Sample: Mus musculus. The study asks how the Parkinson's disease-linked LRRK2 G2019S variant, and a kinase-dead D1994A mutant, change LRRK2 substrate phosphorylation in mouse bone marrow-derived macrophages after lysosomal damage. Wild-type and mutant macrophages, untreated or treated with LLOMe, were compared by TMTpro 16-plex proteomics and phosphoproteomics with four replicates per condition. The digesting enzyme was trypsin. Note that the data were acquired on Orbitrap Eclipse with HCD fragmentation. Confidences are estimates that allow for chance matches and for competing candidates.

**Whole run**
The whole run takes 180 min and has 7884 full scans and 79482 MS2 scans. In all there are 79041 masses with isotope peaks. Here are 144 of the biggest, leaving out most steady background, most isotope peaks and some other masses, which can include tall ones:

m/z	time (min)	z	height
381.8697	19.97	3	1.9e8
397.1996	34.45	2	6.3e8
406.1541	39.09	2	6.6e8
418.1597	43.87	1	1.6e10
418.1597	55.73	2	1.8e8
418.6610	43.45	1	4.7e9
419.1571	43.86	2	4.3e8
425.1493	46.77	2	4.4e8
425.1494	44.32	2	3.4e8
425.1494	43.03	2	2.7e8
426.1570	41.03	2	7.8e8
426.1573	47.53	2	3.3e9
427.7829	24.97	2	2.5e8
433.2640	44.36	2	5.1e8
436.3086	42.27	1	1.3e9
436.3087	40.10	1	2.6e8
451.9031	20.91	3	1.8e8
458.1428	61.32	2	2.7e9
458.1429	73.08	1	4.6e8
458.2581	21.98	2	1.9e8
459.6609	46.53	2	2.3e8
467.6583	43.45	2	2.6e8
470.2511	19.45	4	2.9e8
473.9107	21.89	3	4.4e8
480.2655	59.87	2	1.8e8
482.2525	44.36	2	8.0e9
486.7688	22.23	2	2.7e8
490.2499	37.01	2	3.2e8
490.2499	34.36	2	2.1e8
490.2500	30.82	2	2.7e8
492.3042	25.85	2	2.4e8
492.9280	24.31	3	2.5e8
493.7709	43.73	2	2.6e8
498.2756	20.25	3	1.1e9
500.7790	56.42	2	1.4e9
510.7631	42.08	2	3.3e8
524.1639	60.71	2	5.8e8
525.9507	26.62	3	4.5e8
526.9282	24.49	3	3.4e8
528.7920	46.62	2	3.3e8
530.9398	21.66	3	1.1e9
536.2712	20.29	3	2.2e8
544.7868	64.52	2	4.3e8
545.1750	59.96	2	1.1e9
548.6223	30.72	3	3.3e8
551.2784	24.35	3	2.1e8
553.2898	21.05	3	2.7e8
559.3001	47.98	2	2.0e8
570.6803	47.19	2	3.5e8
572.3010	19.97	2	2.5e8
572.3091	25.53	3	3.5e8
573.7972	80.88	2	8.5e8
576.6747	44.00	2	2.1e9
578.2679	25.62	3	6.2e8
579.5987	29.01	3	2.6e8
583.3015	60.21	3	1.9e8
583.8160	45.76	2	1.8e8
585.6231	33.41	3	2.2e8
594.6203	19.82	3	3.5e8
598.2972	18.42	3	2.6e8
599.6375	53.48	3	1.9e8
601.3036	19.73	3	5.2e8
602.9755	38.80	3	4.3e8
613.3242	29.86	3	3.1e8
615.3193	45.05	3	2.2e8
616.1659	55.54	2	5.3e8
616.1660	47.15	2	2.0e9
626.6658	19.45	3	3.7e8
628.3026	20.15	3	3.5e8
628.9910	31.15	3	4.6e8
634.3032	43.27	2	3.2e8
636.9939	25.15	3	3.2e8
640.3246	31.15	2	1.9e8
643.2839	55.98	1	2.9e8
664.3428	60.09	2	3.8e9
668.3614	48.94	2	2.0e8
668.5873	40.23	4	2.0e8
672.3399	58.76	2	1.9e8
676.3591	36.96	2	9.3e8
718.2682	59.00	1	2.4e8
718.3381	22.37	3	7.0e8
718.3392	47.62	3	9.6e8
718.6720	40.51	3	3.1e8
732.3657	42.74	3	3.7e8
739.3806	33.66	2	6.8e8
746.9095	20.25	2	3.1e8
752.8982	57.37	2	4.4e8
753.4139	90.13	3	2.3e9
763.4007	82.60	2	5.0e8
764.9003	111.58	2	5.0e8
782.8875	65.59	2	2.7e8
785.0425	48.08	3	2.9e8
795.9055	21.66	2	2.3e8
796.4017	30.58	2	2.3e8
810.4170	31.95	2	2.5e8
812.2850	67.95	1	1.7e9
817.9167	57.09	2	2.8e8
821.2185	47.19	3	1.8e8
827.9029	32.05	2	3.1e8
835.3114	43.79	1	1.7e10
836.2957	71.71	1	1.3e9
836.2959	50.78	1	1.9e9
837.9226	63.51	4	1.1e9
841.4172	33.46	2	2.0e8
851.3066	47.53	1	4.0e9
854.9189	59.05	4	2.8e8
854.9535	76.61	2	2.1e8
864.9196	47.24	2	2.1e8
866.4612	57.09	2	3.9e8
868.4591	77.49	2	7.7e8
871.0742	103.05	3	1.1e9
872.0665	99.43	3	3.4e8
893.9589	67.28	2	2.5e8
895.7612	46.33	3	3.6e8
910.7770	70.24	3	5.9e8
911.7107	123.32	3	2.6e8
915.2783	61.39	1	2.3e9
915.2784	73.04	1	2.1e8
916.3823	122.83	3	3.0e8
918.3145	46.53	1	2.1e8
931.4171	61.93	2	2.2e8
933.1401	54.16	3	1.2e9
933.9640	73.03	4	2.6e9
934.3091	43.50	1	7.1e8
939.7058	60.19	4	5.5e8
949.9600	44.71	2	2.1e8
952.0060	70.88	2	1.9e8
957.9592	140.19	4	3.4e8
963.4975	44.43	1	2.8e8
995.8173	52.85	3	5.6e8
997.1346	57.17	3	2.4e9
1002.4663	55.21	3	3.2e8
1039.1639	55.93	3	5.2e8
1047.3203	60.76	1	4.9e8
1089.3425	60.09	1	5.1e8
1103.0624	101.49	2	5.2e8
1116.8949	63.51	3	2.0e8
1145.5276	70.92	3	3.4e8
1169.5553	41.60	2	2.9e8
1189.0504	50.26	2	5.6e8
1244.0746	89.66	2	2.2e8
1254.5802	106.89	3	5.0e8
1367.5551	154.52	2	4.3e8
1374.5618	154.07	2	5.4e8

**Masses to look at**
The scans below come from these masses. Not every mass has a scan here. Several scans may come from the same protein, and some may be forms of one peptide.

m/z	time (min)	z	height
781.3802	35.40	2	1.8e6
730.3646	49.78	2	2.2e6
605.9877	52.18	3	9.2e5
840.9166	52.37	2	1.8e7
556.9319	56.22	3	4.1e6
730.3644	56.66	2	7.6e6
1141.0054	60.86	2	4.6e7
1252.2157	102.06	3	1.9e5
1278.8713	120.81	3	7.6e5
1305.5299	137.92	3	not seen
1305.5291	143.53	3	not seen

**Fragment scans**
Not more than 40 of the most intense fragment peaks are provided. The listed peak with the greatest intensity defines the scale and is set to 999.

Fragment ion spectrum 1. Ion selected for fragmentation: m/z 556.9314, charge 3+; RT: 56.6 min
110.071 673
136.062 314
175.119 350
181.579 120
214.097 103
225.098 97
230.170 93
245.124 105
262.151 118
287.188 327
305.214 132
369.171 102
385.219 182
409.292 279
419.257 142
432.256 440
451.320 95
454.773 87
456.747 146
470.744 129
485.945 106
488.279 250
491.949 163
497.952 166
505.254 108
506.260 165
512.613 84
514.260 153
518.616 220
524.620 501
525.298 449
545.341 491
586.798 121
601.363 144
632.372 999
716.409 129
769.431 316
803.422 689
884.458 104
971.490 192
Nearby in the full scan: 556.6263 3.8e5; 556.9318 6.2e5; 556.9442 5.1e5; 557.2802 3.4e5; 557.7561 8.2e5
Ion assignments: no assignments
Assignment: unassigned

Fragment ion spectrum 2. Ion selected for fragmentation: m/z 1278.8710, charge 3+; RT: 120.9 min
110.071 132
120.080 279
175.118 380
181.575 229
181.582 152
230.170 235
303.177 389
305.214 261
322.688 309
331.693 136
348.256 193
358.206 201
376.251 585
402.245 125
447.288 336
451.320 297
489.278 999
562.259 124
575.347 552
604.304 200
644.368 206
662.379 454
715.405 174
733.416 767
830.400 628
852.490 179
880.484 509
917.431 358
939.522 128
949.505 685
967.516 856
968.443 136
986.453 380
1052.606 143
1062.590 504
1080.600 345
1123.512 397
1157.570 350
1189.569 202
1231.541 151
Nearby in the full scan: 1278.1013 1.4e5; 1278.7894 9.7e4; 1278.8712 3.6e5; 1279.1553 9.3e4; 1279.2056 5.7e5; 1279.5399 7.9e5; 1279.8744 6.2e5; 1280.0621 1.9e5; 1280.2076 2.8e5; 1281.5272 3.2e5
Ion assignments: y1 at 175.118, y3 at 303.177, y4 at 402.245, y5 at 489.278, y6 at 604.304, y8 at 830.400, y9 at 917.431, b1 at 376.251, b2 at 447.288, b3 at 575.347, b4 at 662.379, b5 at 733.416, b6 at 880.484, b7 at 967.516, b8 at 1080.600, y10-H3PO4 at 986.453, y11-H3PO4 at 1123.512, y11-H3PO4 2+ at 562.259, b4-H2O at 644.368, b5-H2O at 715.405, b7-H2O at 949.505, b8-H2O at 1062.590, a1 at 348.256, a6 at 852.490, a7 at 939.522, a8 at 1052.606, Imm-H at 110.071, Imm-F at 120.080, cleaved tag at 305.214
Assignment: [TMTpro]-AAQSAFSIPS[Phospho]AGGGGGPYGS[Phospho]QDSVHS[Phospho]SPEDSVGAR
Confidence in the match: 15%
Other contenders: [TMTpro]-AAQSAFSIPS[Phospho]AGGGGGPYGS[Phospho]QDSVHSS[Phospho]PEDSVGAR, probability 15%; [TMTpro]-AAQSAFSIPS[Phospho]AGGGGGPYGSQDS[Phospho]VHS[Phospho]SPEDSVGAR, probability 15%; [TMTpro]-AAQSAFSIPS[Phospho]AGGGGGPYGSQDS[Phospho]VHSS[Phospho]PEDSVGAR, probability 10%
The fragments leave the site open.

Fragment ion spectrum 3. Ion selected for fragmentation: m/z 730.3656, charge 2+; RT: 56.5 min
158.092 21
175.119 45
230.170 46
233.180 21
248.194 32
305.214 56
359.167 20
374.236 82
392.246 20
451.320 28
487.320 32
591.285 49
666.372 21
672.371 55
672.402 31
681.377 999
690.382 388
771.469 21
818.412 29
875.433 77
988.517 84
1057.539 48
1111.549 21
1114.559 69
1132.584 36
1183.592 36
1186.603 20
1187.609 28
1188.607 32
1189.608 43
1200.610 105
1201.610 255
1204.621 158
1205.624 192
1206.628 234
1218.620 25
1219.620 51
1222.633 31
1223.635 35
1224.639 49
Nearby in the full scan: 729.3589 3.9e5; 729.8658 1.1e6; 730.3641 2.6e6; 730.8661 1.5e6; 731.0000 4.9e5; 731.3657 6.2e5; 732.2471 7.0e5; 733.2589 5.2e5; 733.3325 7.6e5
Ion assignments: y1 at 175.119, y7 at 591.285, y10 at 818.412, y11 at 875.433, y12 at 988.517, y1-NH3 at 158.092, y4-NH3 at 359.167, b2-H3PO4 at 487.320, b5-H3PO4 at 672.402, b6-H3PO4 at 771.469, p-H3PO4 2+ at 681.377, cleaved tag at 305.214
Assignment: [TMTpro]-S[Phospho]LGGAVGSASGGR
Confidence in the match: 99%

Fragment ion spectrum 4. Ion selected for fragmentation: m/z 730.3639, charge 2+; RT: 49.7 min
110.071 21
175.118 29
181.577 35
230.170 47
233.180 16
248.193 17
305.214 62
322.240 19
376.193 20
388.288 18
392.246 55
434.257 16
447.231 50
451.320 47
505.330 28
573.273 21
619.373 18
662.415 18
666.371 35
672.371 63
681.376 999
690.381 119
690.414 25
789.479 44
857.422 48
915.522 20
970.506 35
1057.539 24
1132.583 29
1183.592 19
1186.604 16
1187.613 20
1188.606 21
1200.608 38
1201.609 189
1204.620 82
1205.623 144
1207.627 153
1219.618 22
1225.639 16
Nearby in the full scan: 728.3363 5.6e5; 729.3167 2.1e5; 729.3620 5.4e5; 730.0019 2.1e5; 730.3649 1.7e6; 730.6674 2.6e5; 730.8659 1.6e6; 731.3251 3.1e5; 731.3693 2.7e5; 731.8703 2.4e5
Ion assignments: y1 at 175.118, y4 at 376.193, y5 at 447.231, b1 at 392.246, b2 at 505.330, b4 at 619.373, b5 at 690.414, b6 at 789.479, y7-H3PO4 at 573.273, y11-H3PO4 at 857.422, y12-H3PO4 at 970.506, b8-H3PO4 at 915.522, a5 at 662.415, p-H3PO4 2+ at 681.376, cleaved tag at 305.214
Assignment: [TMTpro]-SLGGAVGS[Phospho]ASGGR
Confidence in the match: 99%

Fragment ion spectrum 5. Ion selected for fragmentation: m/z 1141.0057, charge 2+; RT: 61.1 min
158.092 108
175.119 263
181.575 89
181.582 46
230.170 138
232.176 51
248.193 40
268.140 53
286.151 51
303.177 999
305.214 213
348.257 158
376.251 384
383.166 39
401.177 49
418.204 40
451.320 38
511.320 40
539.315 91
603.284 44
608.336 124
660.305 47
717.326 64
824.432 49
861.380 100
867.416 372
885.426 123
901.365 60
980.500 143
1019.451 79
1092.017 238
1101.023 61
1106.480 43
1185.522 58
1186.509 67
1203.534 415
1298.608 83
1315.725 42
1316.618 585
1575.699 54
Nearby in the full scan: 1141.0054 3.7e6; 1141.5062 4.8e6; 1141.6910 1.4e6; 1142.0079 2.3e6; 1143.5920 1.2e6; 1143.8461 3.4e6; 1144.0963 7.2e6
Ion assignments: y1 at 175.119, y3 at 303.177, y4 at 418.204, y7 at 603.284, y8 at 660.305, y9 at 717.326, y11 at 861.380, y13 at 1019.451, y14 at 1106.480, y15 at 1203.534, y16 at 1316.618, y19 at 1575.699, b1 at 376.251, b2 at 539.315, y1-NH3 at 158.092, y3-NH3 at 286.151, y4-NH3 at 401.177, y15-H2O at 1185.522, y15-NH3 at 1186.509, y16-H2O at 1298.608, b3-H3PO4 at 608.336, b6-H3PO4 at 867.416, b7-H3PO4 at 980.500, a1 at 348.257, a2 at 511.320, p-H3PO4 2+ at 1092.017, cleaved tag at 305.214
Assignment: [TMTpro]-AYS[Phospho]GSDLPSGTGSGGGGADGAR
Confidence in the match: 95%

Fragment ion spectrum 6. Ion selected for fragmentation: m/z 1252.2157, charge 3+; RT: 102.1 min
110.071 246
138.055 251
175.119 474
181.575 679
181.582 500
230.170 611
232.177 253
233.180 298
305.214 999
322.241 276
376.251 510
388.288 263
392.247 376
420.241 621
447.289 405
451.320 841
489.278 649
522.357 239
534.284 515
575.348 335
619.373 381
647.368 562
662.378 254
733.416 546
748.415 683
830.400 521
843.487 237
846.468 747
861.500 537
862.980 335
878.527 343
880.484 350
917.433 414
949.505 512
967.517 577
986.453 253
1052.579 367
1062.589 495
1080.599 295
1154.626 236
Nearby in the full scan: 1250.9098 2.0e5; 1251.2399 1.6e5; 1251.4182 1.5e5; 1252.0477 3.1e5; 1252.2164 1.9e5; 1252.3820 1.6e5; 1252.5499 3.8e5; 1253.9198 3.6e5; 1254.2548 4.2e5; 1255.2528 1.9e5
Ion assignments: y1 at 175.119, y5 at 489.278, y8 at 830.400, y9 at 917.433, b1 at 376.251, b2 at 447.289, b3 at 575.348, b4 at 662.378, b5 at 733.416, b6 at 880.484, b7 at 967.517, b8 at 1080.599, y10-H3PO4 at 986.453, b7-H2O at 949.505, b8-H2O at 1062.589, Imm-H at 110.071, cleaved tag at 305.214
Assignment: [TMTpro]-AAQSAFSIPS[Phospho]AGGGGGPYGSQDSVHS[Phospho]SPEDSVGAR
Confidence in the match: 15%
Other contenders: [TMTpro]-AAQSAFSIPSAGGGGGPYGSQDS[Phospho]VHS[Phospho]SPEDSVGAR, probability 15%; [TMTpro]-AAQSAFSIPS[Phospho]AGGGGGPYGSQDSVHSS[Phospho]PEDSVGAR, probability 10%; [TMTpro]-AAQSAFSIPSAGGGGGPYGSQDS[Phospho]VHSS[Phospho]PEDSVGAR, probability 10%
The fragments leave the site open.

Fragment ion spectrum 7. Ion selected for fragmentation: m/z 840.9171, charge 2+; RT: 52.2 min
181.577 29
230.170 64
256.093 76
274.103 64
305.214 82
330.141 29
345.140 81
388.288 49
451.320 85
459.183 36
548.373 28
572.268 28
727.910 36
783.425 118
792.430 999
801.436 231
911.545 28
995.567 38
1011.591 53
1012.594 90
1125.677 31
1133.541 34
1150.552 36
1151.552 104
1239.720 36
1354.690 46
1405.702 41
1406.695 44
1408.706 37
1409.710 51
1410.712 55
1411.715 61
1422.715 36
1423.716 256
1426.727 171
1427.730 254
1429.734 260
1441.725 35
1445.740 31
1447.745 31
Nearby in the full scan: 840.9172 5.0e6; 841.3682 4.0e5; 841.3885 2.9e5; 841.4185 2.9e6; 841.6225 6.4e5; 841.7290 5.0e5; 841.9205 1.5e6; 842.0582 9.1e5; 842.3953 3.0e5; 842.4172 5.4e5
Ion assignments: y1 at 451.320, b3 at 274.103, b4 at 345.140, b5 at 459.183, b6 at 572.268, y6-H3PO4 at 1011.591, b3-H2O at 256.093, cleaved tag at 305.214
Assignment: [Acetyl]-SSGANITYAS[Phospho]RK[TMTpro]
Confidence in the match: 65%
Other contenders: [Acetyl]-SSGANIT[Phospho]YASRK[TMTpro], probability 20%
The fragments leave the site open.

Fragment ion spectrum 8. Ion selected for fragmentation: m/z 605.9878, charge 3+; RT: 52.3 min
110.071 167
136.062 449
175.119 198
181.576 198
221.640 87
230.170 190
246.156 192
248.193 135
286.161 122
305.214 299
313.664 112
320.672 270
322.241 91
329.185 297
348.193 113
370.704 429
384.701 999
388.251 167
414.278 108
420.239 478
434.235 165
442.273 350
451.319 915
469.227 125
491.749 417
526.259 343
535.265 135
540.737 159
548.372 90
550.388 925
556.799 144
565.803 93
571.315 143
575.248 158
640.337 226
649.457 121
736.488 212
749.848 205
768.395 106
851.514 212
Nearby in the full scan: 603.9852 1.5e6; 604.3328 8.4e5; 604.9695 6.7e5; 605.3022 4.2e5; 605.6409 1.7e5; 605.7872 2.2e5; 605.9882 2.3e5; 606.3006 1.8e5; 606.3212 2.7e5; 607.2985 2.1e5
Ion assignments: y1 at 451.319, y2 at 550.388, y3 at 649.457, y4 at 736.488, y5 at 851.514, b1 at 442.273, b1 2+ at 221.640, b2 at 571.315, b2 2+ at 286.161, b6 2+ at 540.737, b3-H3PO4 at 640.337, b3-H3PO4 2+ at 320.672, b4-H3PO4 at 768.395, b4-H3PO4 2+ at 384.701, b5-H3PO4 2+ at 434.235, b6-H3PO4 2+ at 491.749, b7-H3PO4 2+ at 535.265, b7-H2O 2+ at 575.248, a1 at 414.278, Imm-H at 110.071, cleaved tag at 305.214
Assignment: [TMTpro]-HES[Phospho]QVDSVVK[TMTpro]
Confidence in the match: 99%

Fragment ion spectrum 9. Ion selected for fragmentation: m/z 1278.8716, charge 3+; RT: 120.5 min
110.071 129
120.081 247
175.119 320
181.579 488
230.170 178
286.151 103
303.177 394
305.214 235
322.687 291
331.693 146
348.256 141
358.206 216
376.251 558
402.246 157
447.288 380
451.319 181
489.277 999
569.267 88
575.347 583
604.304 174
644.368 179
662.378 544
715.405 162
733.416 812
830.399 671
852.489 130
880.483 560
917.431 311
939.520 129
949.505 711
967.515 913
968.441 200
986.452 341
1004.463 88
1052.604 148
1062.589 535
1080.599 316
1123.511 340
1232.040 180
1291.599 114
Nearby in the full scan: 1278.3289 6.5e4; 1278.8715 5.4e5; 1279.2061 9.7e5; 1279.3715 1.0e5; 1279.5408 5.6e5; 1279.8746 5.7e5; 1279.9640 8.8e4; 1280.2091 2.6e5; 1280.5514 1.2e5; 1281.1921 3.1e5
Ion assignments: y1 at 175.119, y3 at 303.177, y4 at 402.246, y5 at 489.277, y6 at 604.304, y8 at 830.399, y9 at 917.431, b1 at 376.251, b2 at 447.288, b3 at 575.347, b4 at 662.378, b5 at 733.416, b6 at 880.483, b7 at 967.515, b8 at 1080.599, y3-NH3 at 286.151, y10-H3PO4 at 986.452, y11-H3PO4 at 1123.511, b4-H2O at 644.368, b5-H2O at 715.405, b7-H2O at 949.505, b8-H2O at 1062.589, a1 at 348.256, a6 at 852.489, a7 at 939.520, a8 at 1052.604, Imm-H at 110.071, Imm-F at 120.081, cleaved tag at 305.214
Assignment: [TMTpro]-AAQSAFSIPS[Phospho]AGGGGGPYGSQDS[Phospho]VHS[Phospho]SPEDSVGAR
Confidence in the match: 20%
Other contenders: [TMTpro]-AAQSAFSIPS[Phospho]AGGGGGPYGS[Phospho]QDSVHS[Phospho]SPEDSVGAR, probability 20%; [TMTpro]-AAQSAFSIPSAGGGGGPYGS[Phospho]QDS[Phospho]VHS[Phospho]SPEDSVGAR, probability 10%; [TMTpro]-AAQSAFSIPS[Phospho]AGGGGGPY[Phospho]GSQDSVHS[Phospho]SPEDSVGAR, probability 10%
The fragments leave the site open.

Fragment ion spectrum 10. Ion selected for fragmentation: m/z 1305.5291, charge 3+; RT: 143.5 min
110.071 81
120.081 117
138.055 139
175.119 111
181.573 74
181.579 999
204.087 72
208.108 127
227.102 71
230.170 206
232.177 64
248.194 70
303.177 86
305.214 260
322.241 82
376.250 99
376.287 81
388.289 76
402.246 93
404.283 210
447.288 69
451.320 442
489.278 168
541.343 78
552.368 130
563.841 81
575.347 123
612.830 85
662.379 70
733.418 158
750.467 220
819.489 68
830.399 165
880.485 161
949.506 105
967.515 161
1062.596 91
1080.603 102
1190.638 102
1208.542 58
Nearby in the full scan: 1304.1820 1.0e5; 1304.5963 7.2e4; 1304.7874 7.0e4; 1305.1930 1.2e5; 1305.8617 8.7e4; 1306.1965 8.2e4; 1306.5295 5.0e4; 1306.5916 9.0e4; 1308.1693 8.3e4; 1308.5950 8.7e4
Ion assignments: y1 at 175.119, y3 at 303.177, y4 at 402.246, y5 at 489.278, y8 at 830.399, b1 at 376.250, b2 at 447.288, b3 at 575.347, b4 at 662.379, b5 at 733.418, b6 at 880.485, b7 at 967.515, b8 at 1080.603, b7-H2O at 949.506, b8-H2O at 1062.596, Imm-H at 110.071, Imm-F at 120.081, cleaved tag at 305.214
Assignment: [TMTpro]-AAQSAFSIPS[Phospho]AGGGGGPYGSQDS[Phospho]VHS[Phospho]S[Phospho]PEDSVGAR
Confidence in the match: 15%
Other contenders: [TMTpro]-AAQSAFSIPS[Phospho]AGGGGGPYGS[Phospho]QDSVHS[Phospho]S[Phospho]PEDSVGAR, probability 15%; [TMTpro]-AAQSAFSIPS[Phospho]AGGGGGPYGS[Phospho]QDS[Phospho]VHSS[Phospho]PEDSVGAR, probability 10%; [TMTpro]-AAQSAFSIPSAGGGGGPYGS[Phospho]QDS[Phospho]VHS[Phospho]S[Phospho]PEDSVGAR, probability 10%
The fragments leave the site open.

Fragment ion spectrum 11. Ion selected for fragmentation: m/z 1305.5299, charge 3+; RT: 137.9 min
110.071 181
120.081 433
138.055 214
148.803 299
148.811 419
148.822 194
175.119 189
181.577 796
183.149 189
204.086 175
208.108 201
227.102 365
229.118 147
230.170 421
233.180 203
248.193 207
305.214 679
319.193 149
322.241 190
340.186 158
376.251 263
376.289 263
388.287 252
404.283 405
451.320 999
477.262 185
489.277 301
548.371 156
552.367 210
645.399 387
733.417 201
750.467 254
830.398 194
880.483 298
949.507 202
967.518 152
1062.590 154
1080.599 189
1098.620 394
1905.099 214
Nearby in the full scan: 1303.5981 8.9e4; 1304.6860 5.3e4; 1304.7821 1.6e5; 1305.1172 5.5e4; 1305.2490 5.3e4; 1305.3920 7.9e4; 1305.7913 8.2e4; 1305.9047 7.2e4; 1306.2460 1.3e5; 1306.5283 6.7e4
Ion assignments: y1 at 175.119, y5 at 489.277, y8 at 830.398, b1 at 376.251, b5 at 733.417, b6 at 880.483, b7 at 967.518, b8 at 1080.599, b7-H2O at 949.507, b8-H2O at 1062.590, Imm-H at 110.071, Imm-F at 120.081, cleaved tag at 305.214
Assignment: [TMTpro]-AAQSAFSIPS[Phospho]AGGGGGPYGSQDS[Phospho]VHS[Phospho]S[Phospho]PEDSVGAR
Confidence in the match: 15%
Other contenders: [TMTpro]-AAQSAFSIPS[Phospho]AGGGGGPYGS[Phospho]QDSVHS[Phospho]S[Phospho]PEDSVGAR, probability 10%; [TMTpro]-AAQSAFSIPSAGGGGGPYGS[Phospho]QDS[Phospho]VHS[Phospho]S[Phospho]PEDSVGAR, probability 5%; [TMTpro]-AAQSAFSIPS[Phospho]AGGGGGPYGS[Phospho]QDS[Phospho]VHSS[Phospho]PEDSVGAR, probability 5%
The fragments leave the site open.

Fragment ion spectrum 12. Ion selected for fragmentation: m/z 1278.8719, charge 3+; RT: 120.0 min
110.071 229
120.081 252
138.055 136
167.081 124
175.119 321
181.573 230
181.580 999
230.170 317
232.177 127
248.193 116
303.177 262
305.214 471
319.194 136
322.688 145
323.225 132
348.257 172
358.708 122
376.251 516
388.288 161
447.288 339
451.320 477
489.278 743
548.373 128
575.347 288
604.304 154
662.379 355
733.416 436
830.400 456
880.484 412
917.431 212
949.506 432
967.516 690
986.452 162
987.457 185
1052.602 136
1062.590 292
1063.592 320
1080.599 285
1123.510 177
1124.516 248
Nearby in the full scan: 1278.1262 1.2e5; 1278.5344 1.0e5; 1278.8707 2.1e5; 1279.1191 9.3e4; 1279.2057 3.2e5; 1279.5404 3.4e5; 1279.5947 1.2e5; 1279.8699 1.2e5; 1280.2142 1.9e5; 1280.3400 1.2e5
Ion assignments: y1 at 175.119, y3 at 303.177, y5 at 489.278, y6 at 604.304, y8 at 830.400, y9 at 917.431, b1 at 376.251, b2 at 447.288, b3 at 575.347, b4 at 662.379, b5 at 733.416, b6 at 880.484, b7 at 967.516, b8 at 1080.599, y10-H3PO4 at 986.452, y11-H3PO4 at 1123.510, b7-H2O at 949.506, b8-H2O at 1062.590, a1 at 348.257, a8 at 1052.602, Imm-H at 110.071, Imm-F at 120.081, cleaved tag at 305.214, y10-H3PO4 M+1 at 987.457, b8-H2O M+1 at 1063.592
Assignment: [TMTpro]-AAQSAFSIPS[Phospho]AGGGGGPYGSQDS[Phospho]VHS[Phospho]SPEDSVGAR
Confidence in the match: 20%
Other contenders: [TMTpro]-AAQSAFSIPS[Phospho]AGGGGGPYGS[Phospho]QDSVHS[Phospho]SPEDSVGAR, probability 20%; [TMTpro]-AAQSAFSIPSAGGGGGPYGS[Phospho]QDS[Phospho]VHS[Phospho]SPEDSVGAR, probability 10%; [TMTpro]-AAQSAFSIPS[Phospho]AGGGGGPY[Phospho]GSQDSVHS[Phospho]SPEDSVGAR, probability 10%
The fragments leave the site open.

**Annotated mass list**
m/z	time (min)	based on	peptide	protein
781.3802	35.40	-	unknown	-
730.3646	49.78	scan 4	[TMTpro]-SLGGAVGS[Phospho]ASGGR	Znrf2
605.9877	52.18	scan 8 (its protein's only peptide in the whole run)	[TMTpro]-HES[Phospho]QVDSVVK[TMTpro]	Reep5 (rests on one peptide)
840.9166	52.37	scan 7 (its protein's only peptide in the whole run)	[Acetyl]-SSGANITYAS[Phospho]RK[TMTpro] (site uncertain)	Ahr (rests on one peptide)
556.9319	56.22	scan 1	unknown	-
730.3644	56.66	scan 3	[TMTpro]-S[Phospho]LGGAVGSASGGR	Znrf2
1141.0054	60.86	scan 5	[TMTpro]-AYS[Phospho]GSDLPSGTGSGGGGADGAR	Znrf2
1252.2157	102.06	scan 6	[TMTpro]-AAQSAFSIPS[Phospho]AGGGGGPYGSQDSVHS[Phospho]SPEDSVGAR (only a guess)	Znrf2, if the peptide is right
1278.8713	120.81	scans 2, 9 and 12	[TMTpro]-AAQSAFSIPS[Phospho]AGGGGGPYGSQDS[Phospho]VHS[Phospho]SPEDSVGAR (only a guess)	Znrf2, if the peptide is right
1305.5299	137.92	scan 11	[TMTpro]-AAQSAFSIPS[Phospho]AGGGGGPYGSQDS[Phospho]VHS[Phospho]S[Phospho]PEDSVGAR (only a guess)	Znrf2, if the peptide is right
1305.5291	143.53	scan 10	[TMTpro]-AAQSAFSIPS[Phospho]AGGGGGPYGSQDS[Phospho]VHS[Phospho]S[Phospho]PEDSVGAR (only a guess)	Znrf2, if the peptide is right

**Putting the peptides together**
- Scans 3, 4 and 5: 2 peptides of E3 ubiquitin-protein ligase ZNRF2 (Znrf2, Q71FD5). These scans cover residues 16-37 and 75-87 of its 238 residues. Scans 2, 6, 9, 10, 11 and 12 may belong here too.